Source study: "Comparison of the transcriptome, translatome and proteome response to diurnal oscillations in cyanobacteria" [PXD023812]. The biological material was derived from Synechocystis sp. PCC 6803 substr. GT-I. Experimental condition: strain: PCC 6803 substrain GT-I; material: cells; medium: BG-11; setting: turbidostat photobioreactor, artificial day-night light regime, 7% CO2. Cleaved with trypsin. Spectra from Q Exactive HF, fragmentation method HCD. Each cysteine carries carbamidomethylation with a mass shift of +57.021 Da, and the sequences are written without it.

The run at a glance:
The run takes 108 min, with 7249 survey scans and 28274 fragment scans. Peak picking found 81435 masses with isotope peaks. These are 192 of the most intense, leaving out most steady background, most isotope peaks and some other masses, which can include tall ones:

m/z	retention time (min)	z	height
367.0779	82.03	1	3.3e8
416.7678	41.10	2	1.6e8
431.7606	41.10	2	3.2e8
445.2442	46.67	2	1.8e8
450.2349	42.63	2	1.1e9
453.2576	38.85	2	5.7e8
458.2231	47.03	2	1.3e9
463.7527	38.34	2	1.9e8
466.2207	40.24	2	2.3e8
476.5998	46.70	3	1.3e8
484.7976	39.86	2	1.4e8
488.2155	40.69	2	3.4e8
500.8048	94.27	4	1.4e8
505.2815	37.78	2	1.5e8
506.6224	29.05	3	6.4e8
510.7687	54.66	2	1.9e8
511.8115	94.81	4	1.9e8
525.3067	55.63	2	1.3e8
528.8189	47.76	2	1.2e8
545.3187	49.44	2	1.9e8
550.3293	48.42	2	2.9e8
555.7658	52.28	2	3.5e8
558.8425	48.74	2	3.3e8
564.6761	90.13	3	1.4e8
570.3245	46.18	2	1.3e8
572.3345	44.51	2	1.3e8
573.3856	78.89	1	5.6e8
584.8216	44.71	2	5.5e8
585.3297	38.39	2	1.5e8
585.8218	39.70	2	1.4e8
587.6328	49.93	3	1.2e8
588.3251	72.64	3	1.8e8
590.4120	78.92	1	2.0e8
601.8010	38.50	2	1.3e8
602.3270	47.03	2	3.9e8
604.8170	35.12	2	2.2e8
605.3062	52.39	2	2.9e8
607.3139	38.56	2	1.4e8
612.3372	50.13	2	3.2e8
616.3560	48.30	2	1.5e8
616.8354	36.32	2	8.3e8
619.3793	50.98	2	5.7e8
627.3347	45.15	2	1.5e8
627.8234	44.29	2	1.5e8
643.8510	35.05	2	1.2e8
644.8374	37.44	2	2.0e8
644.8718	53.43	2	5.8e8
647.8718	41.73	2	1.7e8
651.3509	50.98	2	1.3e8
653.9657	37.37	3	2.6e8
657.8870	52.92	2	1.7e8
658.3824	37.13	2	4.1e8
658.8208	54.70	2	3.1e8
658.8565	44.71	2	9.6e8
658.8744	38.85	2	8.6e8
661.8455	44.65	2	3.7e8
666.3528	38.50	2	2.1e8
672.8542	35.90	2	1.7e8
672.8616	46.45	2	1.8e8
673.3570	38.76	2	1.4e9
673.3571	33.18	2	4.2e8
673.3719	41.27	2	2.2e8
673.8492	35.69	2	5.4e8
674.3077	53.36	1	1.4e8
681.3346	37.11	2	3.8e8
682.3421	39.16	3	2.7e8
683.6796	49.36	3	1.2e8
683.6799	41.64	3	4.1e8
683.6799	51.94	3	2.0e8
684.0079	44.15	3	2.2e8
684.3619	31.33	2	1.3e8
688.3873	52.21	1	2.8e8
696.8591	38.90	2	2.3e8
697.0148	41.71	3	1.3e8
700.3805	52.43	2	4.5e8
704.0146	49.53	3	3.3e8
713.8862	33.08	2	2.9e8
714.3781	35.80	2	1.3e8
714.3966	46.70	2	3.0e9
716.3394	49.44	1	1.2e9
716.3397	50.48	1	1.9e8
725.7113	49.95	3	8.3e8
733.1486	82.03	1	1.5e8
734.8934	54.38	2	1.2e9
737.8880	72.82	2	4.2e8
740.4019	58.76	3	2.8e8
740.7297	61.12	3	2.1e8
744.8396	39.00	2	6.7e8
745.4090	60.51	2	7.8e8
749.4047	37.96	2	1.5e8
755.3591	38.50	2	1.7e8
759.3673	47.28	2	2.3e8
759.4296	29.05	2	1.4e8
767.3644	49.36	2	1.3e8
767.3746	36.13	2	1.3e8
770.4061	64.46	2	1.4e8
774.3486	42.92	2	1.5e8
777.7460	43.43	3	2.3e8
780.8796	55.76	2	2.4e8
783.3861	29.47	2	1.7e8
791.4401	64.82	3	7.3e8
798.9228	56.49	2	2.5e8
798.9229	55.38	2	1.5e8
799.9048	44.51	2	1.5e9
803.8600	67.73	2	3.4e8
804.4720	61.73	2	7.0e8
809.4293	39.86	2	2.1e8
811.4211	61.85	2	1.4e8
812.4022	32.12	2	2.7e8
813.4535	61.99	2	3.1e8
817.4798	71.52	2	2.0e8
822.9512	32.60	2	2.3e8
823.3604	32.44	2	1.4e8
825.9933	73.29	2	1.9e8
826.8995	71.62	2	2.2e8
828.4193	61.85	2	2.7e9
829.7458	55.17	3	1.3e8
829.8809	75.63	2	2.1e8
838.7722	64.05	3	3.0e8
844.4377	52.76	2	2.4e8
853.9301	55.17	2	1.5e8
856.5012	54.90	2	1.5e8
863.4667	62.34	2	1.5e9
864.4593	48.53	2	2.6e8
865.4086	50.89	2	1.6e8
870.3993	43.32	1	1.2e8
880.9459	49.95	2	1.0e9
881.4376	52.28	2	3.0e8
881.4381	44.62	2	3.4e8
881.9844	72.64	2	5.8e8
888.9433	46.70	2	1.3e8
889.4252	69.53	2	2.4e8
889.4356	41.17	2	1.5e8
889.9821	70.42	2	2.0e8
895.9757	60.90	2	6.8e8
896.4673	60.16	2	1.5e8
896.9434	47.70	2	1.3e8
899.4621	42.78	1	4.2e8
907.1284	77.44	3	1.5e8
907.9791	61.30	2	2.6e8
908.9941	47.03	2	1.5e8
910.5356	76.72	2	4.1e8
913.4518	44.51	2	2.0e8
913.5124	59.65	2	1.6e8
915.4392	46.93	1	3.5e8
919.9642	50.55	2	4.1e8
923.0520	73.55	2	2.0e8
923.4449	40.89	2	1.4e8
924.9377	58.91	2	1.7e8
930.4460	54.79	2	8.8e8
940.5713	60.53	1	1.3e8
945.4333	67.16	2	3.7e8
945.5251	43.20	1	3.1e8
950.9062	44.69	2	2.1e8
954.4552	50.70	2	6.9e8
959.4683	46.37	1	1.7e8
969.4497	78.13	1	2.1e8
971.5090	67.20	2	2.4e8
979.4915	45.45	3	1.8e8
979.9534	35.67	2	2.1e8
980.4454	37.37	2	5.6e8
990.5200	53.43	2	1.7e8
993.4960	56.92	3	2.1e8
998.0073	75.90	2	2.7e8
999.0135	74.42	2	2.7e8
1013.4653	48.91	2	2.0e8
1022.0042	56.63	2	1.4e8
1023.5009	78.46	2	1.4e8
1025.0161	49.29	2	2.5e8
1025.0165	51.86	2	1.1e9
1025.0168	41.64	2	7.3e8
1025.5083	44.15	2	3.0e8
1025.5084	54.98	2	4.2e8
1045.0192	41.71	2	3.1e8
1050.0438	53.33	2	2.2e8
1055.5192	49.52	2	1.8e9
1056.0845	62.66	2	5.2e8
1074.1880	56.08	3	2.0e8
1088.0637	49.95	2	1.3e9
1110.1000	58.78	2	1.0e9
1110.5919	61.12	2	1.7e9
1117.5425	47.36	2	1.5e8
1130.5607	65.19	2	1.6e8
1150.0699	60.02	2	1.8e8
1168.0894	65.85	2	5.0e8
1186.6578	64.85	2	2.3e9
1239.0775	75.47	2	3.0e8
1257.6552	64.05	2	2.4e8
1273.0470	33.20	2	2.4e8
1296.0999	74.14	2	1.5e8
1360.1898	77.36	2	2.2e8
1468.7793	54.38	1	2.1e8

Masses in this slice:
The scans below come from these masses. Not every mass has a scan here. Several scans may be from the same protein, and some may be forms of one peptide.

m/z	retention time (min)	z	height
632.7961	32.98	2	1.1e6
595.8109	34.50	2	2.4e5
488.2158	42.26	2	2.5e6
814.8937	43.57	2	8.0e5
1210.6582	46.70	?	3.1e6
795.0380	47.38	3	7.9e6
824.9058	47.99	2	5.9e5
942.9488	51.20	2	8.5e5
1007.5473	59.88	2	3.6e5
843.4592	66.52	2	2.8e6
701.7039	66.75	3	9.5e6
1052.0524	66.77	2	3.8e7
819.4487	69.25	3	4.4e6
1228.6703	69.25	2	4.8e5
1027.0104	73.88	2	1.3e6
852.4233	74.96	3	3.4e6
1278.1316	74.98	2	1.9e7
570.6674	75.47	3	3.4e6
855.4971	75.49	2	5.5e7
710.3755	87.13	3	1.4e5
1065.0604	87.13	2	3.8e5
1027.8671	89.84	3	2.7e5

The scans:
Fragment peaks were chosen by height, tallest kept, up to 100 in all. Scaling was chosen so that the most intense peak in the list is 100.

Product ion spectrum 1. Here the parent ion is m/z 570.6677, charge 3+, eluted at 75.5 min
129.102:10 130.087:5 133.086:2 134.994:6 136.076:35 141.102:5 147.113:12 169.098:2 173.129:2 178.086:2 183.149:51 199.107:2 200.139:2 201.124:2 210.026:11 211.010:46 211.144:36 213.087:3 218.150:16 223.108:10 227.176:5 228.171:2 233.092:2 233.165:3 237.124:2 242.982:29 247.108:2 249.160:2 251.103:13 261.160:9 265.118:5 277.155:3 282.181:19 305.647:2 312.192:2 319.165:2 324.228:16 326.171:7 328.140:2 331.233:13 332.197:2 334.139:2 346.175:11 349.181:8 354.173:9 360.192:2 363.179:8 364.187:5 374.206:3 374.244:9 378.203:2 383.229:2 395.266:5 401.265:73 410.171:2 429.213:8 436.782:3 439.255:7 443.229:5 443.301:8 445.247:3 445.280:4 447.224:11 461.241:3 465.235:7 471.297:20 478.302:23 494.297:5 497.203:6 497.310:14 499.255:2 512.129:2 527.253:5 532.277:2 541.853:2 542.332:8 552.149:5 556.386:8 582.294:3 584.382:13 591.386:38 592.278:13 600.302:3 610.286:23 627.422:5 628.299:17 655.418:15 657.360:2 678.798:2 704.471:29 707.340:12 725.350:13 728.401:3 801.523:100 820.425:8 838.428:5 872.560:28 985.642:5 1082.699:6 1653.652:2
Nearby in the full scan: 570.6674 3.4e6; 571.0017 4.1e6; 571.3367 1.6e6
Ion assignments: 147.113 (y1 +K) | 218.150 (y2 +A) | 331.233 (y3 +L) | 478.302 (y4 +F) | 591.386 (y5 +L) | 704.471 (y6 +L) | 801.523 (y7 +P) | 401.265 (y7++) | 872.560 (y8 +A) | 436.782 (y8++) | 985.642 (y9 +L) | 1082.699 (y10 +P) | 541.853 (y10++) | 251.103 (b2 +YS) | 364.187 (b3 +I) | 527.253 (b4 +Y) | 628.299 (b5 +T) | 725.350 (b6 +P) | 838.428 (b7 +L) | 129.102 (y1-H2O) | 130.087 (y1-NH3) | 200.139 (y2-H2O) | 201.124 (y2-NH3) | 233.092 (b2-H2O) | 346.175 (b3-H2O) | 610.286 (b5-H2O) | 707.340 (b6-H2O) | 820.425 (b7-H2O) | 223.108 (a2) | 499.255 (a4) | 600.302 (a5) | 141.102 (int(AP-CO)) | 169.098 (int(AP)) | 183.149 (int(PL-CO)) | 199.107 (int(TP)) | 211.144 (int(PL)) | 227.176 (int(LL)) | 233.165 (int(LF-CO)) | 237.124 (int(YT-CO)) | 247.108 (int(YT-H2O)) | 249.160 (int(IY-CO)) | 261.160 (int(LF)) | 265.118 (int(YT)) | 277.155 (int(IY)) | 282.181 (int(PLA)) | 312.192 (int(TPL)) | 324.228 (int(PLL)) | 332.197 (int(FLA)) | 360.192 (int(IYT-H2O)) | 374.244 (int(LLF)) | 378.203 (int(IYT)) | 383.229 (int(TPLA)) | 395.266 (int(LAPL)) | 445.280 (int(LFLA)) | 465.235 (int(SIYT)) | 471.297 (int(PLLF)) | 584.382 (int(PLLFL)) | 655.418 (int(PLLFLA)) | 136.076 (imm. Y)
Plausible peptides:
  YSIYTPLAPLLFLAK: almost certain
Protein: Sll1109 protein (sll1109, P74708)

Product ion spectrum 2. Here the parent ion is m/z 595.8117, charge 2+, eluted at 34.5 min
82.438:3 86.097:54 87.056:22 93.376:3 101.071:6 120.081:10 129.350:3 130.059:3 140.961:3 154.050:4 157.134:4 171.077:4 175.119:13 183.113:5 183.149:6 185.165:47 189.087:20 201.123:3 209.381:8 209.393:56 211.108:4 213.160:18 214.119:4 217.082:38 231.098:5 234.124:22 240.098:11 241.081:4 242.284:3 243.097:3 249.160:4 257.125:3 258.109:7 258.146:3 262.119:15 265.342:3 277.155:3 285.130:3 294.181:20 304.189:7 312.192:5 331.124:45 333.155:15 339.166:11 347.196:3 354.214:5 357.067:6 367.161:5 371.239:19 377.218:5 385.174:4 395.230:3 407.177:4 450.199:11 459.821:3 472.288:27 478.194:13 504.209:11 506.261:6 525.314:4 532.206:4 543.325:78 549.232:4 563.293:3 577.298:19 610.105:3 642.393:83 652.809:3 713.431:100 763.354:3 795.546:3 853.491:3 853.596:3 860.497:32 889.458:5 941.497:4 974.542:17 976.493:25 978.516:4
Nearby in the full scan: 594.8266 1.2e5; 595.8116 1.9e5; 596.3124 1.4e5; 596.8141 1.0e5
Ion assignments: 175.119 (y1 +R) | 371.239 (y3 +PV) | 472.288 (y4 +T) | 543.325 (y5 +A) | 642.393 (y6 +V) | 713.431 (y7 +A) | 860.497 (y8 +F) | 974.542 (y9 +N) | 217.082 (b2 +SE) | 331.124 (b3 +N) | 478.194 (b4 +F) | 549.232 (b5 +A) | 354.214 (y3-NH3) | 525.314 (y5-H2O) | 532.206 (b5-NH3) | 189.087 (a2) | 450.199 (a4) | 234.124 (int(NF-CO)) | 262.119 (int(NF)) | 333.155 (int(NFA)) | 87.056 (imm. N) | 120.081 (imm. F)
Plausible peptides:
  SENFAVATPVR: almost certain
Protein: Biliverdin reductase (bvdR, P72782)

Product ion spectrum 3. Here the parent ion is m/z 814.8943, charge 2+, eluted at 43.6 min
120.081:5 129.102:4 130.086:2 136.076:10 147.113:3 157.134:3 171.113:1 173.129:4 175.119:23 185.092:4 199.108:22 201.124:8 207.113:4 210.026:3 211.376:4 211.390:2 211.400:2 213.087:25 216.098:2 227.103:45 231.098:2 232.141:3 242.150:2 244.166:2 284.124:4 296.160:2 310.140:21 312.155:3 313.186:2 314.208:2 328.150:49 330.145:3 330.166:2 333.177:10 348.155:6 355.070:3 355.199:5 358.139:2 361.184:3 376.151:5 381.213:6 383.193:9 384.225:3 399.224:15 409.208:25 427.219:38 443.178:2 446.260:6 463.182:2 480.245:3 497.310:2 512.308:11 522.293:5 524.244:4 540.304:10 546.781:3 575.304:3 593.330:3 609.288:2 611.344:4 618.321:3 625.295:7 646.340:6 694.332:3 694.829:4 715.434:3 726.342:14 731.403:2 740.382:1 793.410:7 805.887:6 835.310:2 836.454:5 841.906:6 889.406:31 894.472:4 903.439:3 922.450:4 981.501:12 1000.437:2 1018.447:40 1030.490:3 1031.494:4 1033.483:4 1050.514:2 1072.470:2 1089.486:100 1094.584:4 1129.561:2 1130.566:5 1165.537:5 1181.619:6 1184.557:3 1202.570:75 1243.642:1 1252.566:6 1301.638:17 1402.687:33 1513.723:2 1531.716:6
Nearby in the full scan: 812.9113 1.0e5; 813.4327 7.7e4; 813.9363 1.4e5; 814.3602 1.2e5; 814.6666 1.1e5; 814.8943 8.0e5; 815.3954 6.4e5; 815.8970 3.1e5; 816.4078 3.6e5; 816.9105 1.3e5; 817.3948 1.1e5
Ion assignments: 175.119 (y1 +R) | 361.184 (y3 +AD) | 524.244 (y4 +Y) | 625.295 (y5 +T) | 726.342 (y6 +T) | 889.406 (y7 +Y) | 1018.447 (y8 +E) | 1089.486 (y9 +A) | 1202.570 (y10 +I) | 1301.638 (y11 +V) | 1402.687 (y12 +T) | 1531.716 (y13 +E) | 227.103 (b2 +PE) | 328.150 (b3 +T) | 427.219 (b4 +V) | 540.304 (b5 +I) | 611.344 (b6 +A) | 740.382 (b7 +E) | 903.439 (b8 +Y) | 1000.437 (y8-H2O) | 1184.557 (y10-H2O) | 1513.723 (y13-H2O) | 310.140 (b3-H2O) | 409.208 (b4-H2O) | 522.293 (b5-H2O) | 593.330 (b6-H2O) | 199.108 (a2) | 399.224 (a4) | 512.308 (a5) | 805.887 (parent-H2O++) | 173.129 (int(TV-CO)) | 201.124 (int(TV)) | 213.087 (int(ET-H2O)) | 231.098 (int(ET)) | 312.155 (int(ETV-H2O)) | 314.208 (int(TVI)) | 330.166 (int(ETV)) | 136.076 (imm. Y)
Plausible peptides:
  PETVIAEYTTYADR: almost certain
Protein: Adenylosuccinate synthetase (purA, P73290)

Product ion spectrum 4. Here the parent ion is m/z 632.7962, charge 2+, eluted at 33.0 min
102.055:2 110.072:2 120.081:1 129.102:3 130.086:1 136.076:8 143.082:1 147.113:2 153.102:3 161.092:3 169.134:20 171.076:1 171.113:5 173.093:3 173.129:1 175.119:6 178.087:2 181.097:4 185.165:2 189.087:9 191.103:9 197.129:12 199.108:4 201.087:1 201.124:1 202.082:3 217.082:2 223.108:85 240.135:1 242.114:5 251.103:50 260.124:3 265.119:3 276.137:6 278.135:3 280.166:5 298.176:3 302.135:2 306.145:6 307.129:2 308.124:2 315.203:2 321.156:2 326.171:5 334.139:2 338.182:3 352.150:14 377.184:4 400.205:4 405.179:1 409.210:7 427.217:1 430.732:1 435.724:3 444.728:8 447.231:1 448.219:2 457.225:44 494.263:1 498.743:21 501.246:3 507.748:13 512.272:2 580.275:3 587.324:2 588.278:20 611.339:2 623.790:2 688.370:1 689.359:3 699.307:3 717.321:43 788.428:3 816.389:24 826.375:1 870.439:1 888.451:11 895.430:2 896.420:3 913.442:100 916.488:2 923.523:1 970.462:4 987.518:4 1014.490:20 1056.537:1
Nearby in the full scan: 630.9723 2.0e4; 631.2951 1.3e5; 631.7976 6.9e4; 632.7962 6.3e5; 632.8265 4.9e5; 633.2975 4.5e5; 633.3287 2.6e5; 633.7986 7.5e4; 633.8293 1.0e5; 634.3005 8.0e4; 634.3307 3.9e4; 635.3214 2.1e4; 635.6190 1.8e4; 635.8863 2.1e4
Ion assignments: 175.119 (y1 +R) | 338.182 (y2 +Y) | 501.246 (y3 +Y) | 588.278 (y4 +S) | 717.321 (y5 +E) | 816.389 (y6 +V) | 913.442 (y7 +P) | 457.225 (y7++) | 1014.490 (y8 +T) | 507.748 (y8++) | 251.103 (b2 +SY) | 352.150 (b3 +T) | 321.156 (y2-NH3) | 699.307 (y5-H2O) | 895.430 (y7-H2O) | 896.420 (y7-NH3) | 448.219 (y7-H2O++) | 498.743 (y8-H2O++) | 580.275 (y9-H2O++) | 334.139 (b3-H2O) | 223.108 (a2) | 623.790 (parent-H2O++) | 169.134 (int(PV-CO)) | 171.113 (int(TP-CO)) | 181.097 (int(TP-H2O)) | 189.087 (int(ES-CO)) | 197.129 (int(PV)) | 199.108 (int(TP)) | 217.082 (int(ES)) | 265.119 (int(YT)) | 280.166 (int(TPV-H2O)) | 298.176 (int(TPV)) | 326.171 (int(PVE)) | 427.217 (int(TPVE)) | 102.055 (imm. E) | 136.076 (imm. Y)
Plausible peptides:
  SYTPVESYYR: almost certain
Protein: Type I site-specific deoxyribonuclease chain R (sll8049, Q6ZE43)

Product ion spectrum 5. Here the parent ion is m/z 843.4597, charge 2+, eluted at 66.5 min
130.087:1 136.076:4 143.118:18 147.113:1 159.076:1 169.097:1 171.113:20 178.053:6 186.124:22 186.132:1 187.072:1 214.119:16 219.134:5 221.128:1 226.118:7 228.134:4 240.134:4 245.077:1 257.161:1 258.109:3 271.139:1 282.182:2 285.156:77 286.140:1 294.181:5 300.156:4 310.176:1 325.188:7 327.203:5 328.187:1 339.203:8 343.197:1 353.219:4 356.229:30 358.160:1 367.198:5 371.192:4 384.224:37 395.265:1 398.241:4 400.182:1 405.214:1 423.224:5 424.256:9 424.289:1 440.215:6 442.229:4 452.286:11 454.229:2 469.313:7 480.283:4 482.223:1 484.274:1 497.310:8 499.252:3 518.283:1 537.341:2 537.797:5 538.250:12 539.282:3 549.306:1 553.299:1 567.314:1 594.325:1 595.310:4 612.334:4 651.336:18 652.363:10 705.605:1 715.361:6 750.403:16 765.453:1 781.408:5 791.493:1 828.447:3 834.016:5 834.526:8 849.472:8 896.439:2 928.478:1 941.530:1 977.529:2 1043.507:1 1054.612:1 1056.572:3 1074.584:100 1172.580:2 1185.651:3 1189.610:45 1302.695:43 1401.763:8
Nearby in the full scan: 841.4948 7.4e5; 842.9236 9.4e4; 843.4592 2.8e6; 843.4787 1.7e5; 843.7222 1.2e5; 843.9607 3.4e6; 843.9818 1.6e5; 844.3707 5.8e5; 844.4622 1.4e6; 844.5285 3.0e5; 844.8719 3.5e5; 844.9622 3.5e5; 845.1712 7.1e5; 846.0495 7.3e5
Ion assignments: 147.113 (y1 +K) | 294.181 (y2 +F) | 423.224 (y3 +E) | 538.250 (y4 +D) | 651.336 (y5 +L) | 750.403 (y6 +V) | 849.472 (y7 +V) | 977.529 (y8 +Q) | 1074.584 (y9 +P) | 537.797 (y9++) | 1189.610 (y10 +D) | 595.310 (y10++) | 1302.695 (y11 +L) | 1401.763 (y12 +V) | 171.113 (b2 +GL) | 285.156 (b3 +N) | 384.224 (b4 +V) | 497.310 (b5 +L) | 612.334 (b6 +D) | 130.087 (y1-NH3) | 405.214 (y3-H2O) | 1056.572 (y9-H2O) | 1172.580 (y10-NH3) | 367.198 (b4-NH3) | 480.283 (b5-NH3) | 594.325 (b6-H2O) | 143.118 (a2) | 257.161 (a3) | 356.229 (a4) | 469.313 (a5) | 186.124 (int(NV-CO)) | 214.119 (int(NV)) | 226.118 (int(PQ)) | 228.134 (int(LN)) | 245.077 (int(DE)) | 325.188 (int(PQV)) | 327.203 (int(LNV)) | 328.187 (int(VLD)) | 358.160 (int(LDE)) | 424.256 (int(PQVV)) | 440.215 (int(DPQV)) | 442.229 (int(NVLD)) | 454.229 (int(LDPQ)) | 537.341 (int(PQVVL)) | 652.363 (int(PQVVLD))
Plausible peptides:
  GLNVLDPQVVLDEFK: almost certain
Protein: Slr0013 protein (slr0013, Q55671)

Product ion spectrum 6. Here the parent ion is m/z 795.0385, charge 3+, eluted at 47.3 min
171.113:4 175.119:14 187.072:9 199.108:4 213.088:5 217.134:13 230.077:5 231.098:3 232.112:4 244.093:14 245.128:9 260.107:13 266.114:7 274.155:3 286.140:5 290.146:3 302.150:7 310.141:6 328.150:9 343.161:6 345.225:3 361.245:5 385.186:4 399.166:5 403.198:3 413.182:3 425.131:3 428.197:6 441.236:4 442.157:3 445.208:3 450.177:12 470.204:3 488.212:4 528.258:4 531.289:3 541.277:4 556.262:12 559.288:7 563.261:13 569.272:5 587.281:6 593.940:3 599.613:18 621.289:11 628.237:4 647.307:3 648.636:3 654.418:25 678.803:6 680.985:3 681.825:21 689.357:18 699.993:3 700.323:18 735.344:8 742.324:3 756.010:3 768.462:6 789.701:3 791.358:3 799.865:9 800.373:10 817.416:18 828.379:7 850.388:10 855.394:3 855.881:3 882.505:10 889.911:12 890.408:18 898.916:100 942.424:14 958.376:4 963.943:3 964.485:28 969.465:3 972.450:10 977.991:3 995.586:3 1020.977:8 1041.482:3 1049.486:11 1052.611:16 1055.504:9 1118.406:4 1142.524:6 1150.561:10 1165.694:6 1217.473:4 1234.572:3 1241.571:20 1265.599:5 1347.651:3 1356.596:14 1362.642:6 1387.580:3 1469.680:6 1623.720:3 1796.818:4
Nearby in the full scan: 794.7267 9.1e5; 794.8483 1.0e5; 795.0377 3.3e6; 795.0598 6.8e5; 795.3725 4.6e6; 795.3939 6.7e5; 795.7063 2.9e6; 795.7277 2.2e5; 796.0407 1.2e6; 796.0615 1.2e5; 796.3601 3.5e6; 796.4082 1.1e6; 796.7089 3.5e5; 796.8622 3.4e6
Ion assignments: 175.119 (y1 +R) | 290.146 (y2 +D) | 450.177 (y3 +C) | 563.261 (y4 +L) | 700.323 (y5 +H) | 828.379 (y6 +Q) | 942.424 (y7 +N) | 1055.504 (y8 +L) | 528.258 (y8++) | 1241.571 (y10 +GE) | 621.289 (y10++) | 1356.596 (y11 +D) | 678.803 (y11++) | 1469.680 (y12 +L) | 735.344 (y12++) | 799.865 (y13++ +E) | 850.388 (y14++ +T) | 1796.818 (y15 +P) | 898.916 (y15++) | 972.450 (y16++ +F) | 1020.977 (y17++ +P) | 1049.486 (y18++ +G) | 699.993 (y18+++) | 286.140 (b3 +VGE) | 343.161 (b4 +G) | 587.281 (b6 +PF) | 791.358 (y13-NH3++) | 889.911 (y15-H2O++) | 890.408 (y15-NH3++) | 963.943 (y16-NH3++) | 569.272 (b6-H2O) | 559.288 (a6) | 171.113 (int(PT-CO)) | 187.072 (int(GE)) | 199.108 (int(PT)) | 213.088 (int(TE-H2O)) | 217.134 (int(PF-CO)) | 231.098 (int(TE)) | 244.093 (int(GEG)) | 245.128 (int(PF)) | 302.150 (int(GPF)) | 310.141 (int(PTE-H2O)) | 328.150 (int(PTE)) | 441.236 (int(PTEL)) | 556.262 (int(PTELD)) | 800.373 (y13++ isotope)
Plausible peptides:
  VGEGPFPTELDGELNQHLCDR: almost certain
Protein: Adenylosuccinate synthetase (purA, P73290)

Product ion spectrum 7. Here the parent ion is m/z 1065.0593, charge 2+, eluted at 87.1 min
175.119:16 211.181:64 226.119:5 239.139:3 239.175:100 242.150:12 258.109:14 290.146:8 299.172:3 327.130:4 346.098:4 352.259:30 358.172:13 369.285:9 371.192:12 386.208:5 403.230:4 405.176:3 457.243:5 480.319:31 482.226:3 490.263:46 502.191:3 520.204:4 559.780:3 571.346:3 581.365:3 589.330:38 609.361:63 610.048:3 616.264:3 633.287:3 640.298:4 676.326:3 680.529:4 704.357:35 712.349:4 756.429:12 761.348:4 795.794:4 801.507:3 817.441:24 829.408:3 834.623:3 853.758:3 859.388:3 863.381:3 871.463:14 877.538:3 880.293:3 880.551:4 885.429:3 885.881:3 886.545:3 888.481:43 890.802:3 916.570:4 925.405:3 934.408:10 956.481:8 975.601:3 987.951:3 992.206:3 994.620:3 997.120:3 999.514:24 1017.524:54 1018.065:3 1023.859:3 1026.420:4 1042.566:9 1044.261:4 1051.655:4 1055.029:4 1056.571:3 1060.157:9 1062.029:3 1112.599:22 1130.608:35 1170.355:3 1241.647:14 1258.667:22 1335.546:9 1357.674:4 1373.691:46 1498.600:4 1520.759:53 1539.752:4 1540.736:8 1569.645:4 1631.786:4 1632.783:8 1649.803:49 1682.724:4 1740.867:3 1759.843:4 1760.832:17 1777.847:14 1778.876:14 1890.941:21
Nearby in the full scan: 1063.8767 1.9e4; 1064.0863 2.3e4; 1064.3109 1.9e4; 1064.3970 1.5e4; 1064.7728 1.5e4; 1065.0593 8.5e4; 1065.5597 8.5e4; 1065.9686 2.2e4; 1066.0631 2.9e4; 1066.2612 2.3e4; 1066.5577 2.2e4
Ion assignments: 175.119 (y1 +R) | 290.146 (y2 +D) | 403.230 (y3 +L) | 490.263 (y4 +S) | 589.330 (y5 +V) | 704.357 (y6 +D) | 817.441 (y7 +L) | 888.481 (y8 +A) | 1017.524 (y9 +E) | 1130.608 (y10 +L) | 1258.667 (y11 +Q) | 1373.691 (y12 +D) | 1520.759 (y13 +F) | 1649.803 (y14 +E) | 1777.847 (y15 +Q) | 1890.941 (y16 +L) | 239.175 (b2 +[+26.0157]-VL) | 352.259 (b3 +L) | 480.319 (b4 +Q) | 609.361 (b5 +E) | 756.429 (b6 +F) | 871.463 (b7 +D) | 999.514 (b8 +Q) | 1112.599 (b9 +L) | 1241.647 (b10 +E) | 386.208 (y3-NH3) | 1631.786 (y14-H2O) | 1632.783 (y14-NH3) | 1759.843 (y15-H2O) | 1760.832 (y15-NH3) | 211.181 (a2) | 581.365 (a5) | 242.150 (int(LQ)) | 258.109 (int(QE)) | 371.192 (int(LQE)) | 405.176 (int(QEF)) | 520.204 (int(QEFD))
Plausible peptides:
  [+26.0157]-VLLQEFDQLEALDVSLDR: highly likely
Protein: Adenylosuccinate synthetase (purA, P73290)

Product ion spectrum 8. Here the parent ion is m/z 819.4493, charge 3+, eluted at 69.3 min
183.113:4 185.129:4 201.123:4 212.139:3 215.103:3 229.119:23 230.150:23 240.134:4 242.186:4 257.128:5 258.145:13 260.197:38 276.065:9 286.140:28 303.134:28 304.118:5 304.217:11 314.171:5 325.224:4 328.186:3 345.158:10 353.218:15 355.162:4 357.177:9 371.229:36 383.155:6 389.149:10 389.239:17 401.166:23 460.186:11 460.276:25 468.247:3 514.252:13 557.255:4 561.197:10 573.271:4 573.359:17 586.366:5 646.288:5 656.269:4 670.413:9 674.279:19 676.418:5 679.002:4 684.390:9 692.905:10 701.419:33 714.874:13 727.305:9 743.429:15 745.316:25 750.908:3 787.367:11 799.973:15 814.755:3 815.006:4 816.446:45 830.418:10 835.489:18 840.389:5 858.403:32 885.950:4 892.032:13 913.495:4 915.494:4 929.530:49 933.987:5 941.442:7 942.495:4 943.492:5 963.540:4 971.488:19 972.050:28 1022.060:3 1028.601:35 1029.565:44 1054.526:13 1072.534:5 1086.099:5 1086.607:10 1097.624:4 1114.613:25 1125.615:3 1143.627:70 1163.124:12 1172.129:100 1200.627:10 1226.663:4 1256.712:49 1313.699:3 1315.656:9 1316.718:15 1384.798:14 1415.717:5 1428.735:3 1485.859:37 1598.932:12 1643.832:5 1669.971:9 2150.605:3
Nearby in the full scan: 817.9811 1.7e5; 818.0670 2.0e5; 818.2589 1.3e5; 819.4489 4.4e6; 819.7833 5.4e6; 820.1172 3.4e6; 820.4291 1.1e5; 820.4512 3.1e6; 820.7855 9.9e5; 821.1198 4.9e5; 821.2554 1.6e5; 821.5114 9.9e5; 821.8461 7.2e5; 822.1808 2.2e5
Ion assignments: 260.197 (y2 +IK) | 389.239 (y3 +E) | 460.276 (y4 +A) | 573.359 (y5 +L) | 701.419 (y6 +Q) | 816.446 (y7 +D) | 929.530 (y8 +L) | 1028.601 (y9 +V) | 1143.627 (y10 +D) | 1256.712 (y11 +L) | 1384.798 (y12 +K) | 692.905 (y12++) | 1485.859 (y13 +T) | 743.429 (y13++) | 1598.932 (y14 +I) | 799.973 (y14++) | 1669.971 (y15 +A) | 835.489 (y15++) | 892.032 (y16++ +L) | 972.050 (y17++ +C) | 1029.565 (y18++ +D) | 1086.099 (y19++ +L) | 1114.613 (y20++ +G) | 1172.129 (y21++ +N[+0.9840]) | 229.119 (b2 +IN[+0.9840]) | 286.140 (b3 +G) | 514.252 (b5 +LD) | 674.279 (b6 +C) | 787.367 (b7 +L) | 858.403 (b8 +A) | 971.488 (b9 +I) | 1072.534 (b10 +T) | 1200.627 (b11 +K) | 1428.735 (b13 +LD) | 714.874 (b13++) | 942.495 (b17++) | 242.186 (y2-H2O) | 371.229 (y3-H2O) | 684.390 (y6-NH3) | 1125.615 (y10-H2O) | 963.540 (y17-NH3++) | 1163.124 (y21-H2O++) | 656.269 (b6-H2O) | 840.389 (b8-H2O) | 1054.526 (b10-H2O) | 933.987 (b17-NH3++) | 201.123 (a2) | 258.145 (a3) | 646.288 (a6) | 943.492 (a9) | 185.129 (int(LA)) | 212.139 (int(TK-H2O)) | 215.103 (int(DV)) | 230.150 (int(TK)) | 276.065 (int(DC)) | 314.171 (int(LAE)) | 328.186 (int(LDV)) | 345.158 (int(CLA)) | 357.177 (int(LDQ)) | 389.149 (int(LDC)) | 401.166 (int(N[+0.9840]GLD)) | 460.186 (int(DCLA)) | 1086.607 (y19++ isotope)
Plausible peptides:
  IN[+0.9840]GLDCLAITKLDVLDQLAEIK: almost certain
Protein: Adenylosuccinate synthetase (purA, P73290)

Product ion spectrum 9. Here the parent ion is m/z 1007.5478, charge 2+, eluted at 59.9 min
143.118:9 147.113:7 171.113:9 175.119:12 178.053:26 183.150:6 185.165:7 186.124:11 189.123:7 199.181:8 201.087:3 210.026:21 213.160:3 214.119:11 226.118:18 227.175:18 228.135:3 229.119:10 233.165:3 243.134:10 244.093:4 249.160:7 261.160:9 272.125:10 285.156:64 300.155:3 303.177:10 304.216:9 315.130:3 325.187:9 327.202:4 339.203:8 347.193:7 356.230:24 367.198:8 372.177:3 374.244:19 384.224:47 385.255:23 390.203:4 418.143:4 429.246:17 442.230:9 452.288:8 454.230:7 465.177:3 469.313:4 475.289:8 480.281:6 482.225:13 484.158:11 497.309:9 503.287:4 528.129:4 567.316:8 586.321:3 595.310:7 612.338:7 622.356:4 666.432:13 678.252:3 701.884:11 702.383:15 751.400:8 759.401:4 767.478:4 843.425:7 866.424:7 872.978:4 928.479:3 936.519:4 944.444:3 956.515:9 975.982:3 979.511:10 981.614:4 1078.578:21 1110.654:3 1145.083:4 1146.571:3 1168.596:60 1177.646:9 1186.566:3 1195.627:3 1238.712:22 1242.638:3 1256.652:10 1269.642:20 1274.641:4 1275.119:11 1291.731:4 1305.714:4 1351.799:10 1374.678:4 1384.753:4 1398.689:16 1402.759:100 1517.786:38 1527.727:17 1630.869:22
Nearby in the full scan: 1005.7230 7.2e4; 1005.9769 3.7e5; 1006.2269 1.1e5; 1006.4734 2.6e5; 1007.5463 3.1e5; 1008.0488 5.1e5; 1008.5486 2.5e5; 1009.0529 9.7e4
Relative to scan 5, the neutral mass is about 328.18 Da heavier. The peaks in common include scan 5's b2, b3, b4, b5, b6 and y1. Shifted by that mass: scan 5's y2 to 622.356 (y5 here), y3 to 751.400 (y6 here), y4 to 866.424 (y7 here), y5 to 979.511 (y8 here), y6 to 1078.578 (y9 here).
Ion assignments: 147.113 (y1 +K) | 347.193 (y3 +AE) | 475.289 (y4 +K) | 622.356 (y5 +F) | 751.400 (y6 +E) | 866.424 (y7 +D) | 979.511 (y8 +L) | 1078.578 (y9 +V) | 1177.646 (y10 +V) | 1305.714 (y11 +Q) | 1402.759 (y12 +P) | 701.884 (y12++) | 1517.786 (y13 +D) | 759.401 (y13++) | 1630.869 (y14 +L) | 171.113 (b2 +GL) | 285.156 (b3 +N) | 384.224 (b4 +V) | 497.309 (b5 +L) | 612.338 (b6 +D) | 936.519 (b9 +PQV) | 1384.753 (y12-H2O) | 367.198 (b4-NH3) | 480.281 (b5-NH3) | 595.310 (b6-NH3) | 143.118 (a2) | 356.230 (a4) | 469.313 (a5) | 325.187 (int(PQV)) | 327.202 (int(LNV)) | 442.230 (int(NVLD)) | 454.230 (int(LDPQ)) | 702.383 (y12++ isotope)
Plausible peptides:
  GLNVLDPQVVLDEFKAEK: almost certain
Protein: Slr0013 protein (slr0013, Q55671)

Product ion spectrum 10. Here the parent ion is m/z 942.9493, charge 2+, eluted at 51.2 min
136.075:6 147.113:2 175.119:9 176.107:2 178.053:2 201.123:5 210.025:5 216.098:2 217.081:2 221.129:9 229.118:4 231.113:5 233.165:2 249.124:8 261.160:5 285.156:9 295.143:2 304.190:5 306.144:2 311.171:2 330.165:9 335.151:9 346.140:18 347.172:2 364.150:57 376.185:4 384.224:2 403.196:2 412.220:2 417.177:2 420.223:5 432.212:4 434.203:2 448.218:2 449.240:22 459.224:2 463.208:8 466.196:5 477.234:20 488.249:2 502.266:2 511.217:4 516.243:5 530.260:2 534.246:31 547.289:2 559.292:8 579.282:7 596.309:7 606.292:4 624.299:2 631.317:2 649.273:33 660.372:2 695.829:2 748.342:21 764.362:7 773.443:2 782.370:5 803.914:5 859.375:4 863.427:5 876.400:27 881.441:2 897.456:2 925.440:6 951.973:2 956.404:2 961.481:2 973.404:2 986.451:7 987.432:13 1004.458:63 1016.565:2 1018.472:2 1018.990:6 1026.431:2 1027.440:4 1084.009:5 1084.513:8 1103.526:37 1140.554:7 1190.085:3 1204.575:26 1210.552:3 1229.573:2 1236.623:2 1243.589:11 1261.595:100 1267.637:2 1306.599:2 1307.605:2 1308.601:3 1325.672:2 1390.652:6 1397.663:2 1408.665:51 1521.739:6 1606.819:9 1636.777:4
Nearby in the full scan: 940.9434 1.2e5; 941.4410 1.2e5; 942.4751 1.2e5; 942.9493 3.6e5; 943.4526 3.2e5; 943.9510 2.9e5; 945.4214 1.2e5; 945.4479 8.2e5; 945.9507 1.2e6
Ion assignments: 175.119 (y1 +R) | 335.151 (y2 +C) | 463.208 (y3 +Q) | 534.246 (y4 +A) | 649.273 (y5 +D) | 748.342 (y6 +V) | 876.400 (y7 +Q) | 1004.458 (y8 +Q) | 1103.526 (y9 +V) | 1204.575 (y10 +T) | 1261.595 (y11 +G) | 1408.665 (y12 +F) | 1521.739 (y13 +L) | 1636.777 (y14 +D) | 249.124 (b2 +FT) | 364.150 (b3 +D) | 477.234 (b4 +L) | 624.299 (b5 +F) | 782.370 (b7 +GT) | 881.441 (b8 +V) | 1236.623 (b11 +QQV) | 859.375 (y7-NH3) | 986.451 (y8-H2O) | 987.432 (y8-NH3) | 1243.589 (y11-H2O) | 1390.652 (y12-H2O) | 695.829 (y12-H2O++) | 231.113 (b2-H2O) | 346.140 (b3-H2O) | 459.224 (b4-H2O) | 606.292 (b5-H2O) | 764.362 (b7-H2O) | 863.427 (b8-H2O) | 221.129 (a2) | 449.240 (a4) | 596.309 (a5) | 201.123 (int(TV)) | 217.081 (int(TD)) | 229.118 (int(DL)) | 233.165 (int(LF-CO)) | 261.160 (int(LF)) | 306.144 (int(FGT)) | 330.165 (int(TDL)) | 376.185 (int(DLF))
Plausible peptides:
  FTDLFGTVQQVDAQCR: almost certain
Protein: Biliverdin reductase (bvdR, P72782)

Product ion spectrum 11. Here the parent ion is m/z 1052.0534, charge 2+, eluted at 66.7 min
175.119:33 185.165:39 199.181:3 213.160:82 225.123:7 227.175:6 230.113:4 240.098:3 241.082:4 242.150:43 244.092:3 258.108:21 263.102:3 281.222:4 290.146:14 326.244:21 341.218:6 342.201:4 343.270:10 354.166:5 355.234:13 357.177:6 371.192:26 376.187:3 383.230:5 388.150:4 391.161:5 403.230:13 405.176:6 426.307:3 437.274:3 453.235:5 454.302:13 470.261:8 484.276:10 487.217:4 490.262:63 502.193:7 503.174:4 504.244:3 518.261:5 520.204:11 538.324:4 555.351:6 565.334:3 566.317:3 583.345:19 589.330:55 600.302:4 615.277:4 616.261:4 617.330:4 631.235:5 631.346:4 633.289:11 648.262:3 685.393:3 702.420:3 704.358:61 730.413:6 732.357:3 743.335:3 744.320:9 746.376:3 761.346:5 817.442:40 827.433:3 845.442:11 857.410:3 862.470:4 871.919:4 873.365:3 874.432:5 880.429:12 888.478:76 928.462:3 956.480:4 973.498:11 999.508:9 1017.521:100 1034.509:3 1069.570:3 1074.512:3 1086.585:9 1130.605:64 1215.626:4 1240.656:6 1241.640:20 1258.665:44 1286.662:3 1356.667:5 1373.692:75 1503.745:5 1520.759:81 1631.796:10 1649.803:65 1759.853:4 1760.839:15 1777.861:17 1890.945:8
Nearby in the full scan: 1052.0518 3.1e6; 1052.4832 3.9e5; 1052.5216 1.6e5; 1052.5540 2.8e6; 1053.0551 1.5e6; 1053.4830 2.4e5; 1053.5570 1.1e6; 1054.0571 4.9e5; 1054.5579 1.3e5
Relative to scan 7, this peptide measures about 26.01 Da lighter. Recurring here: that scan's y9, y10, y11, y12, y13, y14, y15 and y16. Shifted by that mass: that scan's b2 to 213.160, b3 to 326.244, b4 to 454.302, b5 to 583.345, b6 to 730.413.
Ion assignments: 175.119 (y1 +R) | 290.146 (y2 +D) | 403.230 (y3 +L) | 490.262 (y4 +S) | 589.330 (y5 +V) | 704.358 (y6 +D) | 817.442 (y7 +L) | 888.478 (y8 +A) | 1017.521 (y9 +E) | 1130.605 (y10 +L) | 1258.665 (y11 +Q) | 1373.692 (y12 +D) | 1520.759 (y13 +F) | 1649.803 (y14 +E) | 1777.861 (y15 +Q) | 1890.945 (y16 +L) | 213.160 (b2 +VL) | 326.244 (b3 +L) | 454.302 (b4 +Q) | 583.345 (b5 +E) | 730.413 (b6 +F) | 845.442 (b7 +D) | 973.498 (b8 +Q) | 1086.585 (b9 +L) | 1215.626 (b10 +E) | 1286.662 (b11 +A) | 999.508 (y9-H2O) | 1240.656 (y11-H2O) | 1241.640 (y11-NH3) | 1356.667 (y12-NH3) | 1503.745 (y13-NH3) | 1631.796 (y14-H2O) | 1759.853 (y15-H2O) | 1760.839 (y15-NH3) | 880.429 (y15-H2O++) | 437.274 (b4-NH3) | 565.334 (b5-H2O) | 566.317 (b5-NH3) | 827.433 (b7-H2O) | 956.480 (b8-NH3) | 185.165 (a2) | 426.307 (a4) | 555.351 (a5) | 702.420 (a6) | 199.181 (int(LL-CO)) | 227.175 (int(LL)) | 230.113 (int(QE-CO)) | 240.098 (int(QE-H2O)) | 242.150 (int(LQ)) | 244.092 (int(DQ)) | 258.108 (int(QE)) | 263.102 (int(FD)) | 355.234 (int(LLQ)) | 357.177 (int(DQL)) | 371.192 (int(LQE)) | 391.161 (int(FDQ)) | 405.176 (int(QEF)) | 484.276 (int(LLQE)) | 504.244 (int(FDQL)) | 518.261 (int(LQEF)) | 520.204 (int(QEFD))
Plausible peptides:
  VLLQEFDQLEALDVSLDR: almost certain
Protein: Adenylosuccinate synthetase (purA, P73290)

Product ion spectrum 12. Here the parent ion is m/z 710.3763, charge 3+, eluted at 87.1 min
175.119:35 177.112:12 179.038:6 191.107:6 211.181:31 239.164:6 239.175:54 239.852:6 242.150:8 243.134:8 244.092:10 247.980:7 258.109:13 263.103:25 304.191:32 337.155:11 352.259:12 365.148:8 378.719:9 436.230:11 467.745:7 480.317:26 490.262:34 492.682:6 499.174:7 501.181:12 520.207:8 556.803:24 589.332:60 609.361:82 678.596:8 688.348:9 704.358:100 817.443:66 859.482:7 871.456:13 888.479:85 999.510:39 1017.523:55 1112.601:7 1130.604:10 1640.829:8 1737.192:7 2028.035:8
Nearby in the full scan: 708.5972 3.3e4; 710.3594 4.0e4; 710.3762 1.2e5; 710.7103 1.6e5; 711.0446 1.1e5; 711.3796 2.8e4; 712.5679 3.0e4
Same neutral mass as scan 7, in a different charge state and at about the same time. Shared peaks include that scan's y1, y4, y5, y6, y7, y8, y9 and y10.
Ion assignments: 175.119 (y1 +R) | 490.262 (y4 +SLD) | 589.332 (y5 +V) | 704.358 (y6 +D) | 817.443 (y7 +L) | 888.479 (y8 +A) | 1017.523 (y9 +E) | 1130.604 (y10 +L) | 239.175 (b2 +[+26.0157]-VL) | 352.259 (b3 +L) | 480.317 (b4 +Q) | 609.361 (b5 +E) | 871.456 (b7 +FD) | 999.510 (b8 +Q) | 1112.601 (b9 +L) | 436.230 (y8-NH3++) | 556.803 (y10-H2O++) | 211.181 (a2) | 242.150 (int(LQ)) | 243.134 (int(LE)) | 244.092 (int(DQ)) | 258.109 (int(QE)) | 263.103 (int(FD)) | 520.207 (int(QEFD))
Plausible peptides:
  [+26.0157]-VLLQEFDQLEALDVSLDR: highly likely
Protein: Adenylosuccinate synthetase (purA, P73290)

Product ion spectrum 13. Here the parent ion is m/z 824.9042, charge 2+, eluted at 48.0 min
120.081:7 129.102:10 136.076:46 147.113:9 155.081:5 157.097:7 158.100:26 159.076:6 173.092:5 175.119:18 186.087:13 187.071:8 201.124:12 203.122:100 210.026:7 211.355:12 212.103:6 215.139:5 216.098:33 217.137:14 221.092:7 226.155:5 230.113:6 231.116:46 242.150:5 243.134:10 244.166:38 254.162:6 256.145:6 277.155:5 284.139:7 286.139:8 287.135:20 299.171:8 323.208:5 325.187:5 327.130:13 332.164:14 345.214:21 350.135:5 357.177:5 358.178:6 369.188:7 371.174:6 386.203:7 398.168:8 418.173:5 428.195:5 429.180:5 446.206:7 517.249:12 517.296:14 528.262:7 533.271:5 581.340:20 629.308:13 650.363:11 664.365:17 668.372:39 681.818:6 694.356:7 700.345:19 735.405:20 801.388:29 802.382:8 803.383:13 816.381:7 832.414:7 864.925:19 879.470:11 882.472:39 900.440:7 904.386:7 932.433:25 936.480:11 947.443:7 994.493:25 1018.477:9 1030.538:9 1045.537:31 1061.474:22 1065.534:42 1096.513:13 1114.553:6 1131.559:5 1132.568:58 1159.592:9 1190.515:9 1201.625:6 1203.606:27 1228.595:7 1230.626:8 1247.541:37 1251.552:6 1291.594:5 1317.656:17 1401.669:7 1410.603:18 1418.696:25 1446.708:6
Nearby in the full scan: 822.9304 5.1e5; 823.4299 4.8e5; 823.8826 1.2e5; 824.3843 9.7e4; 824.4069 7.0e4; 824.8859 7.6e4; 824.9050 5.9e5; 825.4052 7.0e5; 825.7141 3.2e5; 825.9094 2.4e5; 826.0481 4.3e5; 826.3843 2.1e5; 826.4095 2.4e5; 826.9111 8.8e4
Ion assignments: 147.113 (y1 +K) | 244.166 (y2 +P) | 345.214 (y3 +T) | 517.296 (y5 +TA) | 664.365 (y6 +F) | 735.405 (y7 +A) | 882.472 (y8 +F) | 1045.537 (y9 +Y) | 1132.568 (y10 +S) | 1203.606 (y11 +A) | 1317.656 (y12 +N) | 1418.696 (y13 +T) | 231.116 (b2 +MV) | 332.164 (b3 +T) | 446.206 (b4 +N) | 517.249 (b5 +A) | 129.102 (y1-H2O) | 226.155 (y2-H2O) | 1114.553 (y10-H2O) | 1401.669 (y13-NH3) | 428.195 (b4-H2O) | 429.180 (b4-NH3) | 203.122 (a2) | 155.081 (int(TA-H2O)) | 159.076 (int(AS)) | 173.092 (int(TA)) | 186.087 (int(NA)) | 201.124 (int(VT)) | 216.098 (int(TN)) | 287.135 (int(TNA)) | 386.203 (int(VTNA)) | 398.168 (int(SYF)) | 120.081 (imm. F) | 136.076 (imm. Y)
Plausible peptides:
  MVTNASYFAFTATPK: almost certain
Protein: Type I site-specific deoxyribonuclease chain R (sll8049, Q6ZE43)

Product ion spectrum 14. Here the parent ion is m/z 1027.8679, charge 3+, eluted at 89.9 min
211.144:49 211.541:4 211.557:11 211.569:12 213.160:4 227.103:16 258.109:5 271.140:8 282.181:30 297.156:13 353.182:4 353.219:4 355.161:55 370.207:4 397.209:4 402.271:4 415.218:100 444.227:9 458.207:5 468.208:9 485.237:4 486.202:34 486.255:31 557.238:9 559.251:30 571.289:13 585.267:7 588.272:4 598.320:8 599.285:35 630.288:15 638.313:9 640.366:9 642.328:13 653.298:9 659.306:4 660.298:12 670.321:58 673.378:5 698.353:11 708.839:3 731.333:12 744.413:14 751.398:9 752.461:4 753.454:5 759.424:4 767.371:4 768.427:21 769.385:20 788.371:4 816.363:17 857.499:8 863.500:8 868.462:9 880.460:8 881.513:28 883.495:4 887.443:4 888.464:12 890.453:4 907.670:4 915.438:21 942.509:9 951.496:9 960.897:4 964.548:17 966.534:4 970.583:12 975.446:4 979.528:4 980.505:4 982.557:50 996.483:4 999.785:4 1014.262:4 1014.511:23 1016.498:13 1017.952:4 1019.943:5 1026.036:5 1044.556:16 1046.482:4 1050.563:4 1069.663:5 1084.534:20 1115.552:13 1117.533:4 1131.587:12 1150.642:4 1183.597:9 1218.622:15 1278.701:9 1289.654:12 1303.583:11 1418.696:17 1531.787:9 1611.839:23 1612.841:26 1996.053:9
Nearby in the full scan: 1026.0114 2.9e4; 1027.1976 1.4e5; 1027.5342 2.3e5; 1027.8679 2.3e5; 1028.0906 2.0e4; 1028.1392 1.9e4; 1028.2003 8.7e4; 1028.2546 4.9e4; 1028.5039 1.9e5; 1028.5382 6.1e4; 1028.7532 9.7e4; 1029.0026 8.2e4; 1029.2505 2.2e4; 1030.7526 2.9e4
Ion assignments: 415.218 (y4) | 486.255 (y5 +A) | 1084.534 (y10) | 1183.597 (y11 +V) | 271.140 (b3 +QAA) | 370.207 (b4 +V) | 485.237 (b5 +D) | 598.320 (b6 +L) | 768.427 (b8 +GL) | 881.513 (b9 +L) | 982.557 (b10 +T) | 1150.642 (b12 +PA) | 1278.701 (b13 +Q) | 1611.839 (b16 +FDA) | 1996.053 (b19 +WVV) | 397.209 (y4-H2O) | 353.182 (b4-NH3) | 468.208 (b5-NH3) | 638.313 (b7-NH3) | 751.398 (b8-NH3) | 863.500 (b9-H2O) | 964.548 (b10-H2O) | 282.181 (int(IAP)) | 297.156 (int(PAQ)) | 353.219 (int(APIA)) | 355.161 (int(PEQ)) | 444.227 (int(PAQF)) | 486.202 (int(PEQM)) | 559.251 (int(PAQFD)) | 599.285 (int(PEQMI)) | 630.288 (int(PAQFDA)) | 670.321 (int(PEQMIA)) | 1612.841 (b16 isotope)
Plausible peptides:
  QAAVDLGLLTPAQFDAWVVPEQMIAPIAD isolated at M+2: almost certain
Protein: Fumarate hydratase class II (fumC, Q55674)

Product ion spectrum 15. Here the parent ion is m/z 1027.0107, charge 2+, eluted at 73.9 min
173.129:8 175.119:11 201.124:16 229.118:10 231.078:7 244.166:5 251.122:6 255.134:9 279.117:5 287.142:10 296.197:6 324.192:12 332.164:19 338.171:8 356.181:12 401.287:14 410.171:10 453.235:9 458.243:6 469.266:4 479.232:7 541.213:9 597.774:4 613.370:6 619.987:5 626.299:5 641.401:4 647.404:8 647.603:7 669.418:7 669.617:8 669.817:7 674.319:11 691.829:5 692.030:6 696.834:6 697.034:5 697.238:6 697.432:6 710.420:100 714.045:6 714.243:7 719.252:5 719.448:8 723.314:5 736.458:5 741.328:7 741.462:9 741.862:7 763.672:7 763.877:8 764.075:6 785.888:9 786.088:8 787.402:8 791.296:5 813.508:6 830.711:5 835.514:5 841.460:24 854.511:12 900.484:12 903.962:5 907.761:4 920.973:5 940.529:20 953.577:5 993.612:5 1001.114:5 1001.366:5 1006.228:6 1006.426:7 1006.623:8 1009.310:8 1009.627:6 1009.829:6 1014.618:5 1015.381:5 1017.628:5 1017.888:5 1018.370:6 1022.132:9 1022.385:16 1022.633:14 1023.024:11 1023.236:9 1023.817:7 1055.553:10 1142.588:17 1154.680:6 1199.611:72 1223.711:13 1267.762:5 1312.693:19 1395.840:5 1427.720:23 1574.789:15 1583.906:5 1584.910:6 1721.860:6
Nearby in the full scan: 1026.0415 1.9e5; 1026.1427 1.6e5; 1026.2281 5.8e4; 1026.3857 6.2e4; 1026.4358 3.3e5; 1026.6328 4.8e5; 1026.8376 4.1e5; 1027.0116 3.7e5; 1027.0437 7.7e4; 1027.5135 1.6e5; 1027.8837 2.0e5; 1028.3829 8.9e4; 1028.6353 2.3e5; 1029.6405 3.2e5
Ion assignments: 175.119 (y1 +R) | 401.287 (y3 +LI) | 613.370 (y5 +PD) | 710.420 (y6 +P) | 841.460 (y7 +M) | 940.529 (y8 +V) | 1055.553 (y9 +D) | 1142.588 (y10 +S) | 1199.611 (y11 +G) | 1312.693 (y12 +I) | 1427.720 (y13 +D) | 1574.789 (y14 +F) | 1721.860 (y15 +F) | 201.124 (b2 +SL) | 332.164 (b3 +M) | 479.232 (b4 +F) | 626.299 (b5 +F) | 741.328 (b6 +D) | 723.314 (b6-H2O) | 173.129 (a2) | 229.118 (int(DI)) | 251.122 (int(MF-CO)) | 279.117 (int(MF)) | 410.171 (int(FFD)) | 541.213 (int(MFFD))
Plausible peptides:
  SLMFFDIGSDVMPPDLIR: almost certain
Protein: Fumarate hydratase class II (fumC, Q55674)

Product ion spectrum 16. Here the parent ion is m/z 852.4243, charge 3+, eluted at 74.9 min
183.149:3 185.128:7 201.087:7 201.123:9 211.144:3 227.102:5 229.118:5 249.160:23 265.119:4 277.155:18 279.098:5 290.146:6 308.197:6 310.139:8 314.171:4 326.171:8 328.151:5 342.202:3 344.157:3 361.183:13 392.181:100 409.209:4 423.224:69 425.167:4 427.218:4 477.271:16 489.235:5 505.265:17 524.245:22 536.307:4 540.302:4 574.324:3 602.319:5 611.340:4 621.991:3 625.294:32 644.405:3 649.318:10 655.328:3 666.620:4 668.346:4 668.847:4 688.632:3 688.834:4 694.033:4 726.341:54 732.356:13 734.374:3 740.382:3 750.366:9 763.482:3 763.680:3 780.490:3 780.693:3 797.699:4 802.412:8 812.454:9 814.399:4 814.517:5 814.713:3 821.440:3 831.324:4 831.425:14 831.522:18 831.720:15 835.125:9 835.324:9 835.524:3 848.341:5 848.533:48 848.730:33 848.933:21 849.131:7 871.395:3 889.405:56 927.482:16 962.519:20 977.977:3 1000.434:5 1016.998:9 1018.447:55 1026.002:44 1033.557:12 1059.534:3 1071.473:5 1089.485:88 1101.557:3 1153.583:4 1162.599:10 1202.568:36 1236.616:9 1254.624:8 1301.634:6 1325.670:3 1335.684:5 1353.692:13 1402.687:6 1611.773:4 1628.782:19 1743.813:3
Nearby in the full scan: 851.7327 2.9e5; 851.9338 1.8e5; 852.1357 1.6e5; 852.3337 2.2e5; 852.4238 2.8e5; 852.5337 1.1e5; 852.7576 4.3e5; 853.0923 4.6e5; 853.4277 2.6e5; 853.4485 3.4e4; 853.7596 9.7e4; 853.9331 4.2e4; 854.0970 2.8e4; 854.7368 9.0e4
Against scan 3, this peptide measures about 926.48 Da heavier. The peaks in common include scan 3's y5, y6, y7, y8, y9, y10, y11 and y12. Moved by the same mass: that scan's b2 to 1153.583 (b10 here), b3 to 1254.624 (b11 here), b4 to 1353.692 (b12 here).
Ion assignments: 290.146 (y2 +DR) | 361.183 (y3 +A) | 524.245 (y4 +Y) | 625.294 (y5 +T) | 726.341 (y6 +T) | 889.405 (y7 +Y) | 1018.447 (y8 +E) | 1089.485 (y9 +A) | 1202.568 (y10 +I) | 1301.634 (y11 +V) | 1402.687 (y12 +T) | 1628.782 (y14 +PE) | 1743.813 (y15 +D) | 1026.002 (y18++ +PPL) | 277.155 (b2 +LY) | 392.181 (b3 +D) | 505.265 (b4 +L) | 602.319 (b5 +P) | 812.454 (b7 +PL) | 927.482 (b8 +D) | 1153.583 (b10 +PE) | 1254.624 (b11 +T) | 1353.692 (b12 +V) | 344.157 (y3-NH3) | 871.395 (y7-H2O) | 1000.434 (y8-H2O) | 1071.473 (y9-H2O) | 1016.998 (y18-H2O++) | 1236.616 (b11-H2O) | 1335.684 (b12-H2O) | 249.160 (a2) | 477.271 (a4) | 574.324 (a5) | 183.149 (int(LP-CO)) | 185.128 (int(IA)) | 201.087 (int(AE)) | 201.123 (int(TV)) | 211.144 (int(LP)) | 227.102 (int(PE)) | 229.118 (int(DL)) | 265.119 (int(YT)) | 279.098 (int(YD)) | 308.197 (int(LPP)) | 310.139 (int(PET-H2O)) | 314.171 (int(IAE)) | 326.171 (int(DLP)) | 328.151 (int(PET)) | 423.224 (int(DLPP)) | 427.218 (int(PETV)) | 489.235 (int(YDLP)) | 540.302 (int(PETVI)) | 611.340 (int(PETVIA)) | 649.318 (int(PPLDPE))
Plausible peptides:
  LYDLPPLDPETVIAEYTTYADR: almost certain
Protein: Adenylosuccinate synthetase (purA, P73290)

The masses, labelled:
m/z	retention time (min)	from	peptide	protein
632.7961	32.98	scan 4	SYTPVESYYR	Type I site-specific deoxyribonuclease chain R (Q6ZE43)
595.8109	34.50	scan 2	SENFAVATPVR	bvdR
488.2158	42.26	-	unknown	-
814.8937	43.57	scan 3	PETVIAEYTTYADR	purA
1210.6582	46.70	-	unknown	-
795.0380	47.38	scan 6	VGEGPFPTELDGELNQHLCDR	purA
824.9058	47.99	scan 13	MVTNASYFAFTATPK	Type I site-specific deoxyribonuclease chain R (Q6ZE43)
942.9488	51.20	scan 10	FTDLFGTVQQVDAQCR	bvdR
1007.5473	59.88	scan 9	GLNVLDPQVVLDEFKAEK	Slr0013 protein (Q55671)
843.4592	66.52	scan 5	GLNVLDPQVVLDEFK	Slr0013 protein (Q55671)
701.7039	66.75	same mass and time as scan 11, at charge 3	VLLQEFDQLEALDVSLDR	purA
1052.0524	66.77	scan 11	VLLQEFDQLEALDVSLDR	purA
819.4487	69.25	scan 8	IN[+0.9840]GLDCLAITKLDVLDQLAEIK	purA
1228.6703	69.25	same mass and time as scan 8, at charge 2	IN[+0.9840]GLDCLAITKLDVLDQLAEIK	purA
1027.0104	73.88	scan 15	SLMFFDIGSDVMPPDLIR	fumC
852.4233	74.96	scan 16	LYDLPPLDPETVIAEYTTYADR	purA
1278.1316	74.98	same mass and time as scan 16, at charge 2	LYDLPPLDPETVIAEYTTYADR	purA
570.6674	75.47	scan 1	YSIYTPLAPLLFLAK	Sll1109 protein (P74708)
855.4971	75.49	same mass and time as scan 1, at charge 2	YSIYTPLAPLLFLAK	Sll1109 protein (P74708)
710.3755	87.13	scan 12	[+26.0157]-VLLQEFDQLEALDVSLDR	purA
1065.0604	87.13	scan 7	[+26.0157]-VLLQEFDQLEALDVSLDR	purA
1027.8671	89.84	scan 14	QAAVDLGLLTPAQFDAWVVPEQMIAPIAD isolated at M+2	fumC

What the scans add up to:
- Scans 2 and 10: 2 peptides of Biliverdin reductase (bvdR, P72782). These scans cover residues 2-12 and 189-204 of its 328 residues.
- Scans 3, 6, 7, 8, 11, 12 and 16: 5 peptides of Adenylosuccinate synthetase (purA, P73290). These scans cover residues 79-96, 175-196, 273-293 and 321-342 of its 444 residues.
- Scans 4 and 13: 2 peptides of Type I site-specific deoxyribonuclease chain R (sll8049, Q6ZE43). These scans cover residues 456-470 and 513-522 of its 989 residues.
- Scans 5 and 9: 2 peptides of Slr0013 protein (slr0013, Q55671). These scans cover residues 60-77 of its 175 residues.
- Scans 14 and 15: 2 peptides of Fumarate hydratase class II (fumC, Q55674). These scans cover residues 30-47 and 438-466 of its 466 residues.